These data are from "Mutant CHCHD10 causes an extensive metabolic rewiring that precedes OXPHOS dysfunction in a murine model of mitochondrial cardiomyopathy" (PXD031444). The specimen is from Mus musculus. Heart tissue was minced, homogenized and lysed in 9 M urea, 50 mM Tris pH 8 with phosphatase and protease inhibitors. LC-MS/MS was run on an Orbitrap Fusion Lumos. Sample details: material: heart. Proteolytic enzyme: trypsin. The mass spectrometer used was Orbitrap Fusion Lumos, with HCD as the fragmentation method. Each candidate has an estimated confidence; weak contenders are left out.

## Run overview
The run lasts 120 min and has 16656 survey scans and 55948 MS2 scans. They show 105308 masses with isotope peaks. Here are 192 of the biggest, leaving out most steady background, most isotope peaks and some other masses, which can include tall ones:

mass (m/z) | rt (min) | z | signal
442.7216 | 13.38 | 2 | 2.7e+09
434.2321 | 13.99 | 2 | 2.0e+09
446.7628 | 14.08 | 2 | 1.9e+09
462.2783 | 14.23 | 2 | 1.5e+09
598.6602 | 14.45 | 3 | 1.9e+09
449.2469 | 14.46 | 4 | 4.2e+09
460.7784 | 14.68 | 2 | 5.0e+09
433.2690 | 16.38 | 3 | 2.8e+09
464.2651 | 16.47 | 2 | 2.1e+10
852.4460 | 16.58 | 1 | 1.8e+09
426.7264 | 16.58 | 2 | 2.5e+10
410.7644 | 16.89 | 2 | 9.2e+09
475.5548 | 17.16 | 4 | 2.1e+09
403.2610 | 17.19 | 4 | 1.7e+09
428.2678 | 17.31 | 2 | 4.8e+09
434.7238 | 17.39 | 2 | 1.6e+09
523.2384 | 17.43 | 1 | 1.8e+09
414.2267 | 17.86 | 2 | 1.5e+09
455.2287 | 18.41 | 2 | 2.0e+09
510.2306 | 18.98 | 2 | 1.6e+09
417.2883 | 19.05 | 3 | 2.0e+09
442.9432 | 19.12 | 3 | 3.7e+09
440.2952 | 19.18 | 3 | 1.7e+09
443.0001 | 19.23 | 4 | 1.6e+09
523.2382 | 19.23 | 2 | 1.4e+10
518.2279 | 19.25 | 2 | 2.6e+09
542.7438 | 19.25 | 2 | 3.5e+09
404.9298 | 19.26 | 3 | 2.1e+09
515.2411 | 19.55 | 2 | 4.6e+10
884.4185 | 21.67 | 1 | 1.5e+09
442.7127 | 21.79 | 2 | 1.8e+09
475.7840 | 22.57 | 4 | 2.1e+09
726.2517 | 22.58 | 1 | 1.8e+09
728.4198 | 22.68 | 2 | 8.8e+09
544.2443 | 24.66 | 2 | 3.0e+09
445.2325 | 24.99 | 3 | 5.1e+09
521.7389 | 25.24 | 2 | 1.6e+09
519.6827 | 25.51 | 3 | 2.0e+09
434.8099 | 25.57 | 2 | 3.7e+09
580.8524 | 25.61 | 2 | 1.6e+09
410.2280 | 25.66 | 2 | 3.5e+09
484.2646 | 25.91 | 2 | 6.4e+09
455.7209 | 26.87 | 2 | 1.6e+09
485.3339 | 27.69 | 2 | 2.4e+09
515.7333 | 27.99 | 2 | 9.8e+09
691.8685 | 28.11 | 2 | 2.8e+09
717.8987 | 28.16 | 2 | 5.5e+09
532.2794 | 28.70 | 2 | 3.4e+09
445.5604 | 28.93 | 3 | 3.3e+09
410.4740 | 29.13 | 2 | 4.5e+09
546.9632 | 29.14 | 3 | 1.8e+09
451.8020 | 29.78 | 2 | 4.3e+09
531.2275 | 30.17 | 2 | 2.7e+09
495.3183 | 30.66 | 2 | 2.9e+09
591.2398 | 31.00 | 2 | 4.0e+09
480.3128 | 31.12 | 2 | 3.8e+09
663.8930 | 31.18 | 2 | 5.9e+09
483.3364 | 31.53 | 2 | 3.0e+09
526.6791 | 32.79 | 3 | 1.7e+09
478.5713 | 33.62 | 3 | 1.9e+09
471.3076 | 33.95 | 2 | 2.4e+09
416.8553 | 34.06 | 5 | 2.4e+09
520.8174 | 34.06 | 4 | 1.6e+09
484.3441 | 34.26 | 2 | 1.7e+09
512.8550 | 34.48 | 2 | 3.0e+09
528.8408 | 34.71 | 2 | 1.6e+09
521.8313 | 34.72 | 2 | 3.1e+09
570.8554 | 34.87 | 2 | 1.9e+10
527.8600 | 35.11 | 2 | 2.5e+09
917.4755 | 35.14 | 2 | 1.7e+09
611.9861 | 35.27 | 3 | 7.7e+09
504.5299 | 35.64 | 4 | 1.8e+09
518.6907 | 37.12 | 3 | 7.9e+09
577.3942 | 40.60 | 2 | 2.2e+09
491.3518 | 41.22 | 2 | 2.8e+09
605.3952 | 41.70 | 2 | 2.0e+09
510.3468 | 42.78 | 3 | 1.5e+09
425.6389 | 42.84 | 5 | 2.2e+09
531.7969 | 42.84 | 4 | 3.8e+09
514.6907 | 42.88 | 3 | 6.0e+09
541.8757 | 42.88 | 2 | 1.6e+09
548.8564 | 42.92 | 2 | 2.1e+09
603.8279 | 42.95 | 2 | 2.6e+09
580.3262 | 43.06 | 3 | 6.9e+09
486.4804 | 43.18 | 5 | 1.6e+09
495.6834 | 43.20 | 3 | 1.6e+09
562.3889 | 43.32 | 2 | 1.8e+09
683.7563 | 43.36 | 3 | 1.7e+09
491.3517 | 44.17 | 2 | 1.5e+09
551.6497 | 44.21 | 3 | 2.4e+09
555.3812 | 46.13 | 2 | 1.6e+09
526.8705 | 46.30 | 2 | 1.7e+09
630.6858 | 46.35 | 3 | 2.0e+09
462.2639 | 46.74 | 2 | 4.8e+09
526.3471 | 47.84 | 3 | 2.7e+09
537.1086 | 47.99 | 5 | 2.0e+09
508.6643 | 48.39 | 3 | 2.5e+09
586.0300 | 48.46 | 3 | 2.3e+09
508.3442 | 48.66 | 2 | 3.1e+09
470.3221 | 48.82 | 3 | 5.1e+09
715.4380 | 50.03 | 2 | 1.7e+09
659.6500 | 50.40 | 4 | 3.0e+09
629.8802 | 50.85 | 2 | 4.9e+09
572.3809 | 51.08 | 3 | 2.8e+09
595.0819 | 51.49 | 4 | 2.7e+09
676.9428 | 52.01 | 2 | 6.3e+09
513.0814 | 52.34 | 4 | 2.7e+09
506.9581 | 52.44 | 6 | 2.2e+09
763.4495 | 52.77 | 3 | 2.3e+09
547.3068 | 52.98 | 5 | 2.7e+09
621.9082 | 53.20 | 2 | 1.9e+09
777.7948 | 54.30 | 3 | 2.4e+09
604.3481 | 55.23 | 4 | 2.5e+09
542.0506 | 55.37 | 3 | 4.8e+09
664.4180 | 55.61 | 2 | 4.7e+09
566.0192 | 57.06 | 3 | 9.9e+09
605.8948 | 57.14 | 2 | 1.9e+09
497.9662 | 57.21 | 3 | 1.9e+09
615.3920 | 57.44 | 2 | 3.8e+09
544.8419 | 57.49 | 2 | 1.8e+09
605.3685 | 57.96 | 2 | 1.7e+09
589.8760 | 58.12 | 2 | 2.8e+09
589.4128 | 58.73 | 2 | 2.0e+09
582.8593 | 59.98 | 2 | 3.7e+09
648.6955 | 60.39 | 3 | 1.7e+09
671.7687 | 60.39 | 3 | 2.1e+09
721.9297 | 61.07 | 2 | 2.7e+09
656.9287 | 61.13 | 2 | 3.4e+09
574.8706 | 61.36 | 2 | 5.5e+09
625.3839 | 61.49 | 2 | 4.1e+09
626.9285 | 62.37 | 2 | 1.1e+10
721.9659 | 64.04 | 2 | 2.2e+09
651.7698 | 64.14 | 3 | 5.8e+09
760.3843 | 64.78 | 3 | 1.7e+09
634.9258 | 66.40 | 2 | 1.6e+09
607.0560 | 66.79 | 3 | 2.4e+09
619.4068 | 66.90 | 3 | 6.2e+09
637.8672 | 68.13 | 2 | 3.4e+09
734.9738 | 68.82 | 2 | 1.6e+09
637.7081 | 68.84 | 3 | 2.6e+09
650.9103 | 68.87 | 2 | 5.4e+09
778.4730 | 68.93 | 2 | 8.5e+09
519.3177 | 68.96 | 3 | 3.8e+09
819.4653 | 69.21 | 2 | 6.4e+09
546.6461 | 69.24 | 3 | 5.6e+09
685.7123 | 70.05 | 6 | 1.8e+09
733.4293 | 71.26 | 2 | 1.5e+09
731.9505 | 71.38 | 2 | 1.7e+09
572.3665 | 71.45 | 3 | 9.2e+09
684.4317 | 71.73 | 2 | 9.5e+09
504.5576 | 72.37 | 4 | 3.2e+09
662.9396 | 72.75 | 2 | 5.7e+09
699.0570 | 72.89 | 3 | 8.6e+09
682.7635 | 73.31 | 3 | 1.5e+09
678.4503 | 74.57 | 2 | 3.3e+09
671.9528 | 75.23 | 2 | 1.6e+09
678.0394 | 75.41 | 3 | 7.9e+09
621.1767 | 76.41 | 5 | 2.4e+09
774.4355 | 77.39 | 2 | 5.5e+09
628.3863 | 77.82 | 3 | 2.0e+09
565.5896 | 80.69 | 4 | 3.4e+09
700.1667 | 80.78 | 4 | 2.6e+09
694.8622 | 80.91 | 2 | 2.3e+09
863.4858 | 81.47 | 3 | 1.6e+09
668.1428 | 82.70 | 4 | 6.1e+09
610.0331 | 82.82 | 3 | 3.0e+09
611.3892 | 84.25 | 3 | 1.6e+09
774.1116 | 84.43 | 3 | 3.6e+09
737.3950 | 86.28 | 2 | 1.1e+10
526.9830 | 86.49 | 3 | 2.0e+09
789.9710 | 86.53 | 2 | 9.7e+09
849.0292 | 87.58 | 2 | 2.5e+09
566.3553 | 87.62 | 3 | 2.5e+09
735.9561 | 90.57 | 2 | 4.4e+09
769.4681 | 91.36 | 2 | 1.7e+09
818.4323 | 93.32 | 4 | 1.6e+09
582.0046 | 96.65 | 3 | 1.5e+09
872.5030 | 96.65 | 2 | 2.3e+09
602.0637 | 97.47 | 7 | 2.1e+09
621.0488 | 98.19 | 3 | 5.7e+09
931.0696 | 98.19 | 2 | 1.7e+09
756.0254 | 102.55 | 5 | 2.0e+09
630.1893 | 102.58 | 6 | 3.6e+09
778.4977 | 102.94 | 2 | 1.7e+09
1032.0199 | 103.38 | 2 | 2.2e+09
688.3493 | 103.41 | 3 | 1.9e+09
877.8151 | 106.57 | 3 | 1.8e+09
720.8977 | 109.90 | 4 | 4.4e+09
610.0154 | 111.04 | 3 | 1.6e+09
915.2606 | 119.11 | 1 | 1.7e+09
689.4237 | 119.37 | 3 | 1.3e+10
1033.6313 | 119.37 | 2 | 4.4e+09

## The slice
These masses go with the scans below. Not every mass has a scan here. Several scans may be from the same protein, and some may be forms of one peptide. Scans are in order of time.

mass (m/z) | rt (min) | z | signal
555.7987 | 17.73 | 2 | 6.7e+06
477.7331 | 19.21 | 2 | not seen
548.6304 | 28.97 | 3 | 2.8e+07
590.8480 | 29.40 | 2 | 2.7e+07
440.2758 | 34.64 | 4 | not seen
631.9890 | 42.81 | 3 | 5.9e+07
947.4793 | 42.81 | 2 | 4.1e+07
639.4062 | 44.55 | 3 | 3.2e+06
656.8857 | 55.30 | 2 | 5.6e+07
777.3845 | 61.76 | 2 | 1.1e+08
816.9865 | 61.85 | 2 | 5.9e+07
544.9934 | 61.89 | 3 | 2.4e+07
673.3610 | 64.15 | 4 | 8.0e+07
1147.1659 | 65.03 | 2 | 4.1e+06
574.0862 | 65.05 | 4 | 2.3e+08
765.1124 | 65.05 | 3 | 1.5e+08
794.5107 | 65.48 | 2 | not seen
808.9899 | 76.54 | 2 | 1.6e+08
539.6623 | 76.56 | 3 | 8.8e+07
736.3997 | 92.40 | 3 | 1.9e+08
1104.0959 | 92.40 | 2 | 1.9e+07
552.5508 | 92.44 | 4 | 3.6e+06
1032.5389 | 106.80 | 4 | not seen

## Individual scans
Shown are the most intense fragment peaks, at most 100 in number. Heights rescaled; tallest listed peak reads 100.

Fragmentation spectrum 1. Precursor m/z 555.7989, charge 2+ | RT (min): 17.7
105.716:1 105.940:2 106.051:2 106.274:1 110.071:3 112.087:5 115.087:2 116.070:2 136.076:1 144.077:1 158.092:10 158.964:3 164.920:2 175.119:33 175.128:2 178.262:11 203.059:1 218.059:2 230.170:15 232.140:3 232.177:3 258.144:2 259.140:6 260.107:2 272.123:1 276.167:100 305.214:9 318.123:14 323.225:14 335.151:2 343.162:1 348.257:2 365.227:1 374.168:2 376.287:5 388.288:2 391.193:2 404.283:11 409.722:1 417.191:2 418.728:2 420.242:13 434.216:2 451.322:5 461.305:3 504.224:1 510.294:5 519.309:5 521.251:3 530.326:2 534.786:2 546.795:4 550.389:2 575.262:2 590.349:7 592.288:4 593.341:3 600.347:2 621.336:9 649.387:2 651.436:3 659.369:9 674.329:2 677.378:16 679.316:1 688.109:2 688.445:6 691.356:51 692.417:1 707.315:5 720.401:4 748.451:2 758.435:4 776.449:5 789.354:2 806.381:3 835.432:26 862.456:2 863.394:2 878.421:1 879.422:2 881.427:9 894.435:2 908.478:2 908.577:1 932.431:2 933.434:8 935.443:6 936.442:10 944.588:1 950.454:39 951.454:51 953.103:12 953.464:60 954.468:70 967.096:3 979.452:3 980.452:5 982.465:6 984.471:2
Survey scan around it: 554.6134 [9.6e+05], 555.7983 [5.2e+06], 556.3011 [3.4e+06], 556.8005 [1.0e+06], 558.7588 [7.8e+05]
Assignments:
112.087	immonium R-NH3
158.092	y1-NH3
175.119	y1
258.144	int. VAS
305.214	intact tag
318.123	y2-NH3
335.151	y2
417.191	y3-NH3
420.242	b1
434.216	y3
504.224	y4-NH3
519.309	b2
521.251	y4
546.795	precursor-H2O^2+
575.262	y5-NH3
590.349	b3
592.288	y5
649.387	a4
659.369	b4-H2O
674.329	y6-NH3
677.378	b4
691.356	y6
748.451	a5
758.435	b5-H2O
776.449	b5
Suggested sequence: (tmtpro)-DVASVC(cam)R
Match probability: 99%
Other candidates: -
From: Methionine adenosyltransferase 2 subunit beta (Mat2b, Q99LB6)

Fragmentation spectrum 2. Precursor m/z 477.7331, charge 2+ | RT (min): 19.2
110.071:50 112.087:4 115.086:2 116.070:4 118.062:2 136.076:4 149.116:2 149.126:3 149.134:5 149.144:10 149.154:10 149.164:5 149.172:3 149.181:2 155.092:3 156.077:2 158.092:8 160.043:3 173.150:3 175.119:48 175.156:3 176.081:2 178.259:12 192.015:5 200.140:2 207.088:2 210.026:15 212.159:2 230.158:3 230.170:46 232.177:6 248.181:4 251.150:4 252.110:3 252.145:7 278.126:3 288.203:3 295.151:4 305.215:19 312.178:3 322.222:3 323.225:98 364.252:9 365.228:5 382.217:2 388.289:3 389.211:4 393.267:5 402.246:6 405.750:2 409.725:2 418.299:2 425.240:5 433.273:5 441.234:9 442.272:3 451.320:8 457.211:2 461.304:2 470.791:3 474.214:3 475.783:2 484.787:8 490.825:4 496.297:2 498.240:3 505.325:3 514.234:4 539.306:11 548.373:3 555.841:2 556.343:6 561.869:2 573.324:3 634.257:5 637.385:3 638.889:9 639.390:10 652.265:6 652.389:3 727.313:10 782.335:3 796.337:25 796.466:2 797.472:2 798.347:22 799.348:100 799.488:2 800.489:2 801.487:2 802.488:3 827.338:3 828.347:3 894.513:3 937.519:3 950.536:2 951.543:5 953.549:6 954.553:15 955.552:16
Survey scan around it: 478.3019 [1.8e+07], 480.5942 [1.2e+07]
Assignments: no ion series assigned
Suggested sequence: no reliable match

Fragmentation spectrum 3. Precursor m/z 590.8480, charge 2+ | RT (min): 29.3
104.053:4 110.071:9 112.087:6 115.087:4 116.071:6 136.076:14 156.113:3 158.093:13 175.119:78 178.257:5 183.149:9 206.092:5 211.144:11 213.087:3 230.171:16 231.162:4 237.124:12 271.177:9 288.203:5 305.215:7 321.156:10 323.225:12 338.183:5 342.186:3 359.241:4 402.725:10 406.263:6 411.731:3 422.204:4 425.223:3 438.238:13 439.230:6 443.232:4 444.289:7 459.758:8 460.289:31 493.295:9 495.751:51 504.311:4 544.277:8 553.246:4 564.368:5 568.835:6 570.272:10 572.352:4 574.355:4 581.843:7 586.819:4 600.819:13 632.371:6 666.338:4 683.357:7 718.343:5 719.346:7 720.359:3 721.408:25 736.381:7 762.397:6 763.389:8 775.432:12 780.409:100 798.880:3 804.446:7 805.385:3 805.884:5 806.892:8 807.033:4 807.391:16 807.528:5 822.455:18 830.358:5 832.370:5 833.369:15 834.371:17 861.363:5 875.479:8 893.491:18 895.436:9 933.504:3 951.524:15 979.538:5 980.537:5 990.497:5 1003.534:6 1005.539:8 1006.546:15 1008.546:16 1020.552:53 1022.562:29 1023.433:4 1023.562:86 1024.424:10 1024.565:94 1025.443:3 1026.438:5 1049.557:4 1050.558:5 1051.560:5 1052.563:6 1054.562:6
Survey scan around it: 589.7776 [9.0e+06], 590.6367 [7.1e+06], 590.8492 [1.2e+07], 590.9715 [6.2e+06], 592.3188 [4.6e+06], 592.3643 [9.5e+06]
Assignments:
112.087	immonium R-NH3
158.093	y1-NH3
175.119	y1
271.177	y2-NH3
288.203	y2
305.215	intact tag
359.241	y3
406.263	b1
460.289	y4
493.295	b2
564.368	a3
574.355	b3-H2O
581.843	precursor-H2O^2+
721.408	b4
775.432	y7
804.446	b5-H2O
822.455	b5
875.479	b6-H2O
893.491	b6
Suggested sequence: (tmtpro)-TSVETALR
Match probability: 99%
Other candidates: -
From: F-actin-capping protein subunit alpha-2 (Capza2, P47754)

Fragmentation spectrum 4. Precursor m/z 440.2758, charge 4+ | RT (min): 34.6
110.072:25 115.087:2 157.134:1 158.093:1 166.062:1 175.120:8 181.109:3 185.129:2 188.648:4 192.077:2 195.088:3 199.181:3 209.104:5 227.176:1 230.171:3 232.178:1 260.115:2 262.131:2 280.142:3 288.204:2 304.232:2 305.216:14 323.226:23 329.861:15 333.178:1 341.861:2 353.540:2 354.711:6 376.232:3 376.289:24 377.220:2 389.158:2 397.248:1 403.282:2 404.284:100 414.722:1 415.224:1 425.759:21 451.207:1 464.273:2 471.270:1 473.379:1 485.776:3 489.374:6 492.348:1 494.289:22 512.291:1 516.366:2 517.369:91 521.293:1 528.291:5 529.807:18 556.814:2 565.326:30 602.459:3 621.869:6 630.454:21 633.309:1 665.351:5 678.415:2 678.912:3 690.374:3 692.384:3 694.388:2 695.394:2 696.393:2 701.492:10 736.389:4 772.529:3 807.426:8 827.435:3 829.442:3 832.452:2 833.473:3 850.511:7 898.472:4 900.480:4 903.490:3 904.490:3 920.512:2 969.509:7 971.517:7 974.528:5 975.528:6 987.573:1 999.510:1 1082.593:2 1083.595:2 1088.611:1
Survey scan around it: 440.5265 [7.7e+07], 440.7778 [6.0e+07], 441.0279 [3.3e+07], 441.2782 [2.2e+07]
Assignments: no ion series assigned
Suggested sequence: unknown

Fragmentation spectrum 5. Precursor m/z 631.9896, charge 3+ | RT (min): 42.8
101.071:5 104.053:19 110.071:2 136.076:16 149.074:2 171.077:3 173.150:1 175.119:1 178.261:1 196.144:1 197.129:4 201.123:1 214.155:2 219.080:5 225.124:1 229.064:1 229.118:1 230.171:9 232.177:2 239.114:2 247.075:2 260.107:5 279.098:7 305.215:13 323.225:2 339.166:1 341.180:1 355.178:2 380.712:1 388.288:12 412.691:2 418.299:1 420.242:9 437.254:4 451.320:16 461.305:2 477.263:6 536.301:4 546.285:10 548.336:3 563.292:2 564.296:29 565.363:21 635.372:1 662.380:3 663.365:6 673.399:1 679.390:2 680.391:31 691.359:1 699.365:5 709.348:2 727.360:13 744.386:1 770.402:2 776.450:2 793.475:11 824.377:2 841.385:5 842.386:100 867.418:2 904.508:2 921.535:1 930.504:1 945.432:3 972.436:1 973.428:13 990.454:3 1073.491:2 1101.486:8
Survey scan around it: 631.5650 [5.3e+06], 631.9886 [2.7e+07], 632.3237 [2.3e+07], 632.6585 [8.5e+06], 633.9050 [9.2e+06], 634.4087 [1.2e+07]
Assignments:
101.071	immonium Q
104.053	immonium M
136.076	immonium Y
201.123	int. ID-CO
219.080	int. DM-CO
229.118	int. ID
247.075	int. DM
260.107	int. MQ
279.098	int. YD
305.215	intact tag
420.242	b1
451.320	y1
477.263	b2
536.301	a3
546.285	b3-H2O
548.336	y2-NH3
564.296	b3
565.363	y2
662.380	y3-H2O
663.365	y3-NH3
680.391	y3
699.365	a4
709.348	y9^2+
727.360	b4
776.450	y4-NH3
793.475	y4
824.377	b5-H2O
842.386	b5
904.508	y5-NH3
921.535	y5
945.432	a6
973.428	b6
1073.491	a7
1101.486	b7
Suggested sequence: (tmtpro)-DGSYDMQIDNK(tmtpro)
Match probability: 99%
Other candidates: -
From: Methylcrotonoyl-CoA carboxylase subunit alpha, mitochondrial (Mccc1, Q99MR8)

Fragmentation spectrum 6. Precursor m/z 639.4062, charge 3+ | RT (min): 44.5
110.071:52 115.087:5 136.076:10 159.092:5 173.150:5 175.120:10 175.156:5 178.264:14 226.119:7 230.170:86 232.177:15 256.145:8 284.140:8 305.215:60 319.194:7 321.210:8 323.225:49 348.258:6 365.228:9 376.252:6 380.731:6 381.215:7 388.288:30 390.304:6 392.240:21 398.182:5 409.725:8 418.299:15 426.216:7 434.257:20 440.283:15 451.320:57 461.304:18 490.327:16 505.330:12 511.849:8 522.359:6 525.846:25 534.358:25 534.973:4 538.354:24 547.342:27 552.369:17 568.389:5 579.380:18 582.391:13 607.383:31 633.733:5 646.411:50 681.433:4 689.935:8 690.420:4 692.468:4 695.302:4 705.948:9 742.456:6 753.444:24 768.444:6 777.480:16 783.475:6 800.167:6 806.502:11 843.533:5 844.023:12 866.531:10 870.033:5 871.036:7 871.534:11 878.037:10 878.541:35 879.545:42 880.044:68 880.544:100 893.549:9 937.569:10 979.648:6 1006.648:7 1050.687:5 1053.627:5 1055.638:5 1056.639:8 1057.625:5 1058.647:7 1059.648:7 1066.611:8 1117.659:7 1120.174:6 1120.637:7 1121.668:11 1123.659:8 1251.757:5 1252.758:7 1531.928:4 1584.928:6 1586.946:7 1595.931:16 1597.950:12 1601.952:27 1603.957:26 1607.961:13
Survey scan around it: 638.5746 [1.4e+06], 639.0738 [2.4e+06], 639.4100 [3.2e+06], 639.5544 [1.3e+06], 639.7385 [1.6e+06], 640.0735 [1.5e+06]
Assignments:
305.215	intact tag
390.304	a1
418.299	b1
451.320	y1
490.327	b3^2+
525.846	b4^2+
538.354	y2
582.391	b5^2+
633.733	precursor-NH3^3+
689.935	b7^2+
753.444	y4
866.531	y5
937.569	y6
979.648	b3
1050.687	b4
1066.611	y7
Suggested sequence: (tmtpro)-LK(tmtpro)EAINTSK(tmtpro)
Match probability: 99%
Other candidates: -
From: Synaptosomal-associated protein 29 (Snap29, Q9ERB0)

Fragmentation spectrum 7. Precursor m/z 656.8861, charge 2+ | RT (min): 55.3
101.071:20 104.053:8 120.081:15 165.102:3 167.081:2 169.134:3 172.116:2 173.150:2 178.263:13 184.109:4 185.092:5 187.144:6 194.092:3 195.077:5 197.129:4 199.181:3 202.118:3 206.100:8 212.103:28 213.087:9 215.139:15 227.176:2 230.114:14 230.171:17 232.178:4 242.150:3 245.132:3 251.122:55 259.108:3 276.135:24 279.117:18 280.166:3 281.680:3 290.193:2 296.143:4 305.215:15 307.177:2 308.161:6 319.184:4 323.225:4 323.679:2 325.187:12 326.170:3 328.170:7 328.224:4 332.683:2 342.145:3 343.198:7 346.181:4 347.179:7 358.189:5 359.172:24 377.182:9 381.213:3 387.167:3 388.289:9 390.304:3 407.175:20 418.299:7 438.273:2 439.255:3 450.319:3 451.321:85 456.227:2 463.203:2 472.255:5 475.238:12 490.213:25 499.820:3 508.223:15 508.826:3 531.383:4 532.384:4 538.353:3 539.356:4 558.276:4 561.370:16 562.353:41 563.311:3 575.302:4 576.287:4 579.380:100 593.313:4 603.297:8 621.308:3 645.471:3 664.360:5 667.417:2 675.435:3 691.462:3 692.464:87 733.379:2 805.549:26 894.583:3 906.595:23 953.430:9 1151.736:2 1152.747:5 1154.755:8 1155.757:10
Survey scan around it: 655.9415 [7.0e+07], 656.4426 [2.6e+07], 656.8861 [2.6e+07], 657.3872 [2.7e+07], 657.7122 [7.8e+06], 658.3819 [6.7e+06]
Assignments:
101.071	immonium Q
104.053	immonium M
120.081	immonium F
187.144	int. TL-CO
197.129	int. TL-H2O
199.181	int. LI-CO
202.118	int. QT-CO
212.103	int. QT-H2O
215.139	int. TL
227.176	int. LI
230.114	int. QT
242.150	int. IQ
251.122	a2
276.135	int. FQ
279.117	b2
305.215	intact tag
325.187	int. QTL-H2O
328.224	int. TLI
343.198	int. QTL
359.172	int. FQT-H2O
377.182	int. FQT
407.175	b3
451.321	y1
490.213	b4-H2O
508.223	b4
508.826	y6-H2O^2+
561.370	y2-H2O
562.353	y2-NH3
579.380	y2
593.313	a5
603.297	b5-H2O
621.308	b5
675.435	y3-NH3
692.464	y3
805.549	y4
906.595	y5
Suggested sequence: MFQTLIQK(tmtpro)
Match probability: 99%
Other candidates: -
From: ATP synthase F(0) complex subunit j, mitochondrial (Atp5mj, P56379)

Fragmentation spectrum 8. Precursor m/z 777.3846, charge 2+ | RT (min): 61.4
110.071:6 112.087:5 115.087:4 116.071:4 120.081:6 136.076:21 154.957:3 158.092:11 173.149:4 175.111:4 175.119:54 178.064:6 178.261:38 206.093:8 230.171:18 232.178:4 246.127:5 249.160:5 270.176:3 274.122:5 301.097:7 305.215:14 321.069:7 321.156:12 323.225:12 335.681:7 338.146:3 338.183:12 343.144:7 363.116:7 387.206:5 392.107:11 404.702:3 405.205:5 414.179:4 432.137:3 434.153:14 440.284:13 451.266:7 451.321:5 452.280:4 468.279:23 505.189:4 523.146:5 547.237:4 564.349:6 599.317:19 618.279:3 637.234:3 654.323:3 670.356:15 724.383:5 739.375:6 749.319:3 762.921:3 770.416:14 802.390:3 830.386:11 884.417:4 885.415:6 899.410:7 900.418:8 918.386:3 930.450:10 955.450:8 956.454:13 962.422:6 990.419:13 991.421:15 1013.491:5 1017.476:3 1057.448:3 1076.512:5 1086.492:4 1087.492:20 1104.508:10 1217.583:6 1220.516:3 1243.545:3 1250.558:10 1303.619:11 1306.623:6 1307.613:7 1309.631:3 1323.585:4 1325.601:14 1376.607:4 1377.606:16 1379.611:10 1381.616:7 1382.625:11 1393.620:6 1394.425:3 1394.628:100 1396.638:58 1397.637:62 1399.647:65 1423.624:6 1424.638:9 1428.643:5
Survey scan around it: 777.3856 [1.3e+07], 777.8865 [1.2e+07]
Assignments:
112.087	immonium R-NH3
136.076	immonium Y
158.092	y1-NH3
175.119	y1
305.215	intact tag
321.156	y2-NH3
338.183	y2
363.116	int. MAC(cam)
387.206	int. C(cam)LL
392.107	int. AC(cam)C(cam)
434.153	int. C(cam)C(cam)L
440.284	a1
451.266	y3
468.279	b1
505.189	int. AC(cam)C(cam)L
523.146	int. MAC(cam)C(cam)
547.237	int. C(cam)C(cam)LL
564.349	y4
599.317	b2
670.356	b3
724.383	y5
802.390	a4
830.386	b4
884.417	y6
955.450	y7
962.422	a5
990.419	b5
991.421	b5 iso1
1086.492	y8
Suggested sequence: (tmtpro)-YMAC(cam)C(cam)LLYR
Match probability: 99%
Other candidates: -
From: Tubulin alpha-1A chain (Tuba1a, P68369) (or a close relative)

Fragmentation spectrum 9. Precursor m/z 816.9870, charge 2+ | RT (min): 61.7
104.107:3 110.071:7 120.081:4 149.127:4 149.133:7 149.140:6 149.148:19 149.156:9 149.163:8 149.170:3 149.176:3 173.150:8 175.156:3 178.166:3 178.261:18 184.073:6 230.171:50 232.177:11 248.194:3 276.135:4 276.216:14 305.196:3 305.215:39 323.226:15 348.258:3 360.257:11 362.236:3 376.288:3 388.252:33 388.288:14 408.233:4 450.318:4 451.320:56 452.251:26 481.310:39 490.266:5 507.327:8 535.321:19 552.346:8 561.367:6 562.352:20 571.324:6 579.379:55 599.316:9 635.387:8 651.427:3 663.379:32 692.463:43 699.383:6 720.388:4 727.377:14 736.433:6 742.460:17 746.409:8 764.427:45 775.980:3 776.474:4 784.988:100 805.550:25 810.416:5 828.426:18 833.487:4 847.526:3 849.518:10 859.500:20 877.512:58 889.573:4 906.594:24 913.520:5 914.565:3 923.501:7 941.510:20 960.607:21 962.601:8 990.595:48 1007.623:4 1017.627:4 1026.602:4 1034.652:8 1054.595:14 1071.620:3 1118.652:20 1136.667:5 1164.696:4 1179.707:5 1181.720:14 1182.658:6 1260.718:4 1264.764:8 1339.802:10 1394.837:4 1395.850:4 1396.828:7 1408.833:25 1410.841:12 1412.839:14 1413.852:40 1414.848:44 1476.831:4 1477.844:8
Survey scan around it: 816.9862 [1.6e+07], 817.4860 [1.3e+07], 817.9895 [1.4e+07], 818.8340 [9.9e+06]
Compared with scan 7, this peptide measures about 320.20 Da heavier. The peaks in common include that scan's y1, y2, y3, y4 and y5. Moved by the same mass: that scan's b2 to 599.316, b3 to 727.377, b4 to 828.426, b5 to 941.510.
Assignments:
120.081	immonium F
305.215	intact tag
451.320	y1
452.251	b1
490.266	int. FQTL
535.321	b2-CH4SO
561.367	y2-H2O
562.352	y2-NH3
571.324	a2
579.379	y2
599.316	b2
663.379	b3-CH4SO
692.463	y3
699.383	a3
727.377	b3
764.427	b4-CH4SO
784.988	precursor-CH4SO^2+
805.550	y4
810.416	b4-H2O
828.426	b4
877.512	b5-CH4SO
889.573	y5-NH3
906.594	y5
913.520	a5
923.501	b5-H2O
941.510	b5
990.595	b6-CH4SO
1017.627	y6-NH3
1026.602	a6
1034.652	y6
1054.595	b6
1118.652	b7-CH4SO
1164.696	y7-NH3
1181.720	y7
1182.658	b7
Suggested sequence: (tmtpro)-M(ox)FQTLIQK(tmtpro)
Match probability: 99%
Other candidates: -
From: ATP synthase F(0) complex subunit j, mitochondrial (Atp5mj, P56379)

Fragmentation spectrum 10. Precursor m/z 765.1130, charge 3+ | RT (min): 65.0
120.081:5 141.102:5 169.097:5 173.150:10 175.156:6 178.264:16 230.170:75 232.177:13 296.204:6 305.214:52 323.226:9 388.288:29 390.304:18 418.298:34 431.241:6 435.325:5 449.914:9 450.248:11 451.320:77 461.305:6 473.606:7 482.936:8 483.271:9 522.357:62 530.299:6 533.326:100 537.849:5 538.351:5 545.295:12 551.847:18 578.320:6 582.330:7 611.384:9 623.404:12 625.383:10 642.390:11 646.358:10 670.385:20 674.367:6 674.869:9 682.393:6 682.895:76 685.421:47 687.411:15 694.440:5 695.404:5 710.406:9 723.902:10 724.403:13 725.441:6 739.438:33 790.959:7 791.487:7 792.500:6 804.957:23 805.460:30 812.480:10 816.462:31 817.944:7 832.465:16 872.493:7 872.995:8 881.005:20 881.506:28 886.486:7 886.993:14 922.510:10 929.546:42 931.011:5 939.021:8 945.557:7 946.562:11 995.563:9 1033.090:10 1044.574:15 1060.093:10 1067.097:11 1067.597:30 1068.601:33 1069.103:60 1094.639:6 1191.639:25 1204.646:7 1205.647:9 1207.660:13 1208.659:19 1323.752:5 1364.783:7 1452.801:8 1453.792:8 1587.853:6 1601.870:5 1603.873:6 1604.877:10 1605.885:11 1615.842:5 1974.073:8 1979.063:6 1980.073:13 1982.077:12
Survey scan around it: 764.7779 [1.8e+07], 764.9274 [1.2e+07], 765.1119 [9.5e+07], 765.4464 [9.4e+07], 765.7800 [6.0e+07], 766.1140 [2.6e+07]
Assignments:
120.081	immonium F
305.214	intact tag
390.304	a1
418.298	b1
451.320	y1
522.357	y2
533.326	b2
551.847	b4^2+
625.383	b5^2+
642.390	a3
670.385	b3
682.895	b6^2+
685.421	y3
695.404	int. K(tmtpro)FD
739.438	b7^2+
804.957	b8^2+
805.460	b8^2+ iso1
812.480	y8^2+
816.462	y4
832.465	int. DHK(tmtpro)F
872.493	y9-NH3^2+
872.995	y9-NH3^2+ iso1
881.005	y9^2+
881.506	y9^2+ iso1
886.486	b9^2+
886.993	b9^2+ iso1
929.546	y5
1044.574	y6
1191.639	y7
1364.783	b6
Suggested sequence: (tmtpro)-LDHK(tmtpro)FDLMYAK(tmtpro)
Match probability: 99%
Other candidates: -
From: Tubulin alpha-1A chain (Tuba1a, P68369) (or a close relative)

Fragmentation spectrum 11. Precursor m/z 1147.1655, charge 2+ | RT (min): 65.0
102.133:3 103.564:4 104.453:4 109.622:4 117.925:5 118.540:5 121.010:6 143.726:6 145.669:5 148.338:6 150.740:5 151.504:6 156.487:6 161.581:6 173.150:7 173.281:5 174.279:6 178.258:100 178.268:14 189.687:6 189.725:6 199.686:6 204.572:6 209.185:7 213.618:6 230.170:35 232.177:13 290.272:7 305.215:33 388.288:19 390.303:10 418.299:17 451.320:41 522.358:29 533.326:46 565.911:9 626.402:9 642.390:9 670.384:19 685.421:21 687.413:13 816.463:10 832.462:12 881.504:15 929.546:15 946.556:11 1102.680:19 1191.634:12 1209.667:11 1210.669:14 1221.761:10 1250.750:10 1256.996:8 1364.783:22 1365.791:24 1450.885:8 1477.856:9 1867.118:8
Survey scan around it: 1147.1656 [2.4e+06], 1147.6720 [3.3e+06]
The same neutral mass as scan 10, at another charge and at about the same time. Shared peaks include scan 10's b3, b6, y1, y2, y3, y4, y5 and y7.
Assignments:
305.215	intact tag
390.303	a1
418.299	b1
451.320	y1
522.358	y2
533.326	b2
642.390	a3
670.384	b3
685.421	y3
816.463	y4
832.462	int. DHK(tmtpro)F
929.546	y5
1102.680	b4
1191.634	y7
1364.783	b6
1365.791	b6 iso1
1477.856	b7
Suggested sequence: (tmtpro)-LDHK(tmtpro)FDLMYAK(tmtpro)
Match probability: 99%
Other candidates: -
From: Tubulin alpha-1A chain (Tuba1a, P68369) (or a close relative)

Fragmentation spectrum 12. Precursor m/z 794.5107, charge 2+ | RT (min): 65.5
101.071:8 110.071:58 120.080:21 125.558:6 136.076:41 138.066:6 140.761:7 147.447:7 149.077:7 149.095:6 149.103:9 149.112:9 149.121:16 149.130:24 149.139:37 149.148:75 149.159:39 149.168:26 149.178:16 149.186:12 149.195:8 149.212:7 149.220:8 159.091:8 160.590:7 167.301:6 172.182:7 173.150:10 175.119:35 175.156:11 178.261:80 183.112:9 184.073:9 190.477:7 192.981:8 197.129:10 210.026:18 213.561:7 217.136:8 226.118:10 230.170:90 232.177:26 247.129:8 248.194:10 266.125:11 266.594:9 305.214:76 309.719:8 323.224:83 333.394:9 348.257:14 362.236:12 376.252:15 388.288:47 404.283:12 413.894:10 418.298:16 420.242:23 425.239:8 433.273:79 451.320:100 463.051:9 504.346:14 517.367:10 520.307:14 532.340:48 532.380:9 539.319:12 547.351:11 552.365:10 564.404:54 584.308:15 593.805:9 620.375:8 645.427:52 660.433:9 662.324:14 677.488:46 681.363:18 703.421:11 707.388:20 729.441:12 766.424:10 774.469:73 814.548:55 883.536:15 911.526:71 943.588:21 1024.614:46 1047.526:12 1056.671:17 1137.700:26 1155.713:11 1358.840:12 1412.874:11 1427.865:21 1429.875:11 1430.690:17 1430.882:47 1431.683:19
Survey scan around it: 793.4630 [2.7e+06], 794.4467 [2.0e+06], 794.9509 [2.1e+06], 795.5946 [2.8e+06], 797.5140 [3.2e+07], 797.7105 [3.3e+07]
Assignments:
101.071	immonium Q
110.071	immonium H
305.214	intact tag
433.273	b1
451.320	y1
504.346	a2
532.340	b2
564.404	y2
645.427	b3
677.488	y3
774.469	b4
814.548	y4
883.536	a5
911.526	b5
943.588	y5
1024.614	b6
1056.671	y6
1137.700	b7
Suggested sequence: (tmtpro)-QVLEHLLK(tmtpro)
Match probability: 99%
Other candidates: -
From: Vacuolar-sorting protein SNF8 (Snf8, Q9CZ28)

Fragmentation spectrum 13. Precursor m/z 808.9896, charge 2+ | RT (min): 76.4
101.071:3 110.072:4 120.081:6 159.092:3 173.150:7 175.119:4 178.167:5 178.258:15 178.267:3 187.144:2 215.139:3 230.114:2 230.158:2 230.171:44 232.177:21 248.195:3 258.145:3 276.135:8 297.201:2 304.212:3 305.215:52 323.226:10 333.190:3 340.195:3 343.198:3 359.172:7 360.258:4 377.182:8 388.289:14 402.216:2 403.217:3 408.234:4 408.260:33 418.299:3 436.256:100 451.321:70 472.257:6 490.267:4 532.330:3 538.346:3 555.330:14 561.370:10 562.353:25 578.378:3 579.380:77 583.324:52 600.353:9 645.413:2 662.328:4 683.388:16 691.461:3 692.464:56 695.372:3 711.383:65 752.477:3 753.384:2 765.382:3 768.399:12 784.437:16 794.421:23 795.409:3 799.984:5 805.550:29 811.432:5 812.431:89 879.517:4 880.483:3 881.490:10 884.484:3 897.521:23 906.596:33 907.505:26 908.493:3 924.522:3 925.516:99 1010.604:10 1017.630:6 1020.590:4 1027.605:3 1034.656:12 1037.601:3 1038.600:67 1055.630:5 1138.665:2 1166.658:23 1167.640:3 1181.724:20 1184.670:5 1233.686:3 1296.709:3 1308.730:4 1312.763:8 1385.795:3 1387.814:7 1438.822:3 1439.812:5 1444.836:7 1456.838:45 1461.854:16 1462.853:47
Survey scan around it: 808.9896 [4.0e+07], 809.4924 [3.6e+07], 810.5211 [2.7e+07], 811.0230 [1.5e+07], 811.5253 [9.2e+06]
Against scan 7, the neutral mass is about 304.21 Da heavier. Shared peaks include that scan's y1, y2, y3, y4 and y5. Shifted by that mass: scan 7's b2 to 583.324, b3 to 711.383, b4 to 812.431, b5 to 925.516.
Assignments:
101.071	immonium Q
120.081	immonium F
187.144	int. TL-CO
215.139	int. TL
230.114	int. QT
276.135	int. FQ
305.215	intact tag
343.198	int. QTL
359.172	int. FQT-H2O
377.182	int. FQT
408.260	a1
436.256	b1
451.321	y1
490.267	int. FQTL
555.330	a2
561.370	y2-H2O
562.353	y2-NH3
579.380	y2
583.324	b2
683.388	a3
692.464	y3
711.383	b3
784.437	a4
794.421	b4-H2O
795.409	b4-NH3
799.984	precursor-H2O^2+
805.550	y4
812.431	b4
897.521	a5
906.596	y5
907.505	b5-H2O
908.493	b5-NH3
925.516	b5
1010.604	a6
1017.630	y6-NH3
1020.590	b6-H2O
1034.656	y6
1038.600	b6
1138.665	a7
1166.658	b7
1181.724	y7
Suggested sequence: (tmtpro)-MFQTLIQK(tmtpro)
Match probability: 99%
Other candidates: -
From: ATP synthase F(0) complex subunit j, mitochondrial (Atp5mj, P56379)

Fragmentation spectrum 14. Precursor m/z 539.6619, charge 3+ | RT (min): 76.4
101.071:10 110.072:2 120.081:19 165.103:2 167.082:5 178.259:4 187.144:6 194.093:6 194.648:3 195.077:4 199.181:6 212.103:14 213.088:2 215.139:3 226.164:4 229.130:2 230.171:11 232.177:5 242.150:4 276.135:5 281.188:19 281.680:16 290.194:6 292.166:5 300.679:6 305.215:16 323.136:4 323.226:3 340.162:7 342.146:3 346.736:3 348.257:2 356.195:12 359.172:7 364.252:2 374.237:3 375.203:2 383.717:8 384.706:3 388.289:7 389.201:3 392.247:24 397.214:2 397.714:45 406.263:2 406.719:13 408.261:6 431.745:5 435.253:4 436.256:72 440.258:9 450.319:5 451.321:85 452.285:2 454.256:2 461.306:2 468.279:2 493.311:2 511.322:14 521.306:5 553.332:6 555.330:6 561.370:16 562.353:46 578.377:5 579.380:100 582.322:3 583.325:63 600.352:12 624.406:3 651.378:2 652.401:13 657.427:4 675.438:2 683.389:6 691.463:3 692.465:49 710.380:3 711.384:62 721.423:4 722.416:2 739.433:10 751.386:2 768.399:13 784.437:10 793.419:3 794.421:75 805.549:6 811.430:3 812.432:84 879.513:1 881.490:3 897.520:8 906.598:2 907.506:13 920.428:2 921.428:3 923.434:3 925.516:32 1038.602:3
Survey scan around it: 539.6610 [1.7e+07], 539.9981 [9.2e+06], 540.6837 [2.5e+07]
Same neutral mass as scan 13, in a different charge state and at about the same time. The peaks in common include that scan's b4, b5, b6, y1, y2, y3, y4 and y5.
Assignments:
101.071	immonium Q
120.081	immonium F
187.144	int. TL-CO
215.139	int. TL
226.164	y1^2+
242.150	int. IQ
276.135	int. FQ
281.680	y2-NH3^2+
290.194	y2^2+
305.215	intact tag
346.736	y3^2+
408.261	a1
436.256	b1
451.321	y1
555.330	a2
561.370	y2-H2O
562.353	y2-NH3
579.380	y2
583.325	b2
675.438	y3-NH3
683.389	a3
692.465	y3
711.384	b3
784.437	a4
794.421	b4-H2O
805.549	y4
812.432	b4
897.520	a5
906.598	y5
907.506	b5-H2O
925.516	b5
1038.602	b6
Suggested sequence: (tmtpro)-MFQTLIQK(tmtpro)
Match probability: 99%
Other candidates: -
From: ATP synthase F(0) complex subunit j, mitochondrial (Atp5mj, P56379)

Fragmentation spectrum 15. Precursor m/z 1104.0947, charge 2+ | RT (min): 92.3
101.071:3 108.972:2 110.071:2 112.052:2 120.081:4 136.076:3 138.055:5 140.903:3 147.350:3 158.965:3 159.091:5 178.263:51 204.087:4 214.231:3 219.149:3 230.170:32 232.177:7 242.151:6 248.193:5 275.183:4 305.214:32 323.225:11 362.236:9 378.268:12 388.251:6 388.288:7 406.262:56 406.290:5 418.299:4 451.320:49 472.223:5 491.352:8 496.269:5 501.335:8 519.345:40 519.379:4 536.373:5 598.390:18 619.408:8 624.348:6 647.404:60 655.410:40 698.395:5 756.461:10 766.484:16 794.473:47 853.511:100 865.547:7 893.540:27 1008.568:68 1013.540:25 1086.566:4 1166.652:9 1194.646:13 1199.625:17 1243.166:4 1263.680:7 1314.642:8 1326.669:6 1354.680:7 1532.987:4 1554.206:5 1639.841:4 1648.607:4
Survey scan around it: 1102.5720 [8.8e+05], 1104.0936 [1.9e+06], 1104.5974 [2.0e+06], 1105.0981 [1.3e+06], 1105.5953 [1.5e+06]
Assignments:
101.071	immonium Q
120.081	immonium F
159.091	immonium W
242.151	int. IQ
305.214	intact tag
378.268	a1
406.262	b1
451.320	y1
491.352	a2
501.335	b2-H2O
519.345	b2
598.390	y2
619.408	a3
647.404	b3
655.410	y3
756.461	y4
794.473	b4
853.511	y5
865.547	a5
893.540	b5
1008.568	b6
1013.540	y6
1166.652	a7
1194.646	b7
1199.625	y7
1314.642	y8
1354.680	b8
Suggested sequence: (tmtpro)-TIQFVDWC(cam)PTGFK(tmtpro)
Match probability: 99%
Other candidates: -
From: Tubulin alpha-1A chain (Tuba1a, P68369) (or a close relative)

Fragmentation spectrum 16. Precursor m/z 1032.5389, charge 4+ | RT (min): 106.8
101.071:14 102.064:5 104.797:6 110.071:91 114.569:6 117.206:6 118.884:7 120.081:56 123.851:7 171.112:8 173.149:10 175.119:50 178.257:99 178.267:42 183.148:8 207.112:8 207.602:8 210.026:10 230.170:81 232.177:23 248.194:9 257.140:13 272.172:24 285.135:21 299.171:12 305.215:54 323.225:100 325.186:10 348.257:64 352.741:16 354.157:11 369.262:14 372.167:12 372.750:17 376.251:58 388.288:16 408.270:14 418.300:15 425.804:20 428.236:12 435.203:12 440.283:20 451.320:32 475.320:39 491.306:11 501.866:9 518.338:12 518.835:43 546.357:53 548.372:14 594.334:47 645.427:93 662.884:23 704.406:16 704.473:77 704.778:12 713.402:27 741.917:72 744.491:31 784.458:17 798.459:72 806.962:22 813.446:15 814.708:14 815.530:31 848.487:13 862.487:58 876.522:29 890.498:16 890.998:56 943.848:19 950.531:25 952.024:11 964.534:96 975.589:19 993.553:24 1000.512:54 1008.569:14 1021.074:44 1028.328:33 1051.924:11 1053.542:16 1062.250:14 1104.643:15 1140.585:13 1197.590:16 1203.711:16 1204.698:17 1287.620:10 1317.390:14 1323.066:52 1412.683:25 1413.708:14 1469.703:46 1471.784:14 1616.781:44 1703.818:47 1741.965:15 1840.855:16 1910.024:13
Assignments:
101.071	immonium Q
110.071	immonium H
120.081	immonium F
175.119	y1
299.171	int. GLQ
305.215	intact tag
354.157	int. FHS-H2O
369.262	b1^2+
372.167	int. FHS
425.804	b2^2+
435.203	y3
518.835	b4^2+
662.884	b6^2+
704.406	b7-H2O^2+
713.402	b7^2+
741.917	b8^2+
798.459	b9^2+
862.487	b10^2+
890.998	b11^2+
943.848	b21^3+
964.534	b12^2+
1021.074	b13^2+
1053.542	y9
1197.590	y11
1412.683	y14
1469.703	y15
1616.781	y16
1703.818	y17
1840.855	y18
Suggested sequence: (tmtpro)-K(tmtpro)LADQC(cam)TGLQGFLVFHSFGGGTGSGFTSLLMER
Match probability: 99%
Other candidates: -
From: Tubulin alpha-1A chain (Tuba1a, P68369) (or a close relative)

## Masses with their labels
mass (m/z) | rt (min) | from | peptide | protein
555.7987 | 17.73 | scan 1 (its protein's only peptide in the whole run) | (tmtpro)-DVASVC(cam)R | Mat2b (rests on one peptide)
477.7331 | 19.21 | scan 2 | unknown | -
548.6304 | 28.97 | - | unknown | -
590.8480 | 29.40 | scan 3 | (tmtpro)-TSVETALR | Capza2
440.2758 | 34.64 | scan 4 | unknown | -
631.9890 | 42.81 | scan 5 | (tmtpro)-DGSYDMQIDNK(tmtpro) | Mccc1
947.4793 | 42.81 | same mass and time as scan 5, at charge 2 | (tmtpro)-DGSYDMQIDNK(tmtpro) | Mccc1
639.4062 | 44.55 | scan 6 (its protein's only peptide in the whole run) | (tmtpro)-LK(tmtpro)EAINTSK(tmtpro) | Snap29 (rests on one peptide)
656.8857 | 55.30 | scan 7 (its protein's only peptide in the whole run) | MFQTLIQK(tmtpro) | Atp5mj (rests on one peptide)
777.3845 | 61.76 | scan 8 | (tmtpro)-YMAC(cam)C(cam)LLYR | Tuba1a (or a close relative)
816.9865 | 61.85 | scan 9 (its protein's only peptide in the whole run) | (tmtpro)-M(ox)FQTLIQK(tmtpro) | Atp5mj (rests on one peptide)
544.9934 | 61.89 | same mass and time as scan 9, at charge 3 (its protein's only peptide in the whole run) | (tmtpro)-M(ox)FQTLIQK(tmtpro) | Atp5mj (rests on one peptide)
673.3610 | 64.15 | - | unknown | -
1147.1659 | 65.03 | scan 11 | (tmtpro)-LDHK(tmtpro)FDLMYAK(tmtpro) | Tuba1a (or a close relative)
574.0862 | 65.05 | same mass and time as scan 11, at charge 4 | (tmtpro)-LDHK(tmtpro)FDLMYAK(tmtpro) | Tuba1a (or a close relative)
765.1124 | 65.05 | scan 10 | (tmtpro)-LDHK(tmtpro)FDLMYAK(tmtpro) | Tuba1a (or a close relative)
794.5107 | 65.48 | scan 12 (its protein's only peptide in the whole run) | (tmtpro)-QVLEHLLK(tmtpro) | Snf8 (rests on one peptide)
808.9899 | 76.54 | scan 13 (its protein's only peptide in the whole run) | (tmtpro)-MFQTLIQK(tmtpro) | Atp5mj (rests on one peptide)
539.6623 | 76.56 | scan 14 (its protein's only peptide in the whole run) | (tmtpro)-MFQTLIQK(tmtpro) | Atp5mj (rests on one peptide)
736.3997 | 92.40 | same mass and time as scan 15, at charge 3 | (tmtpro)-TIQFVDWC(cam)PTGFK(tmtpro) | Tuba1a (or a close relative)
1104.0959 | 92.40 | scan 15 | (tmtpro)-TIQFVDWC(cam)PTGFK(tmtpro) | Tuba1a (or a close relative)
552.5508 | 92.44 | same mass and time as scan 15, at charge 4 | (tmtpro)-TIQFVDWC(cam)PTGFK(tmtpro) | Tuba1a (or a close relative)
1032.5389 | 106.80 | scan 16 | (tmtpro)-K(tmtpro)LADQC(cam)TGLQGFLVFHSFGGGTGSGFTSLLMER | Tuba1a (or a close relative)

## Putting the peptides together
- Scans 8, 10, 11, 15 and 16: 4 peptides of Tubulin alpha-1A chain (Tuba1a, P68369). These scans cover residues 124-156, 312-320, 340-352 and 391-401 of its 451 residues. Each could also come from a close relative.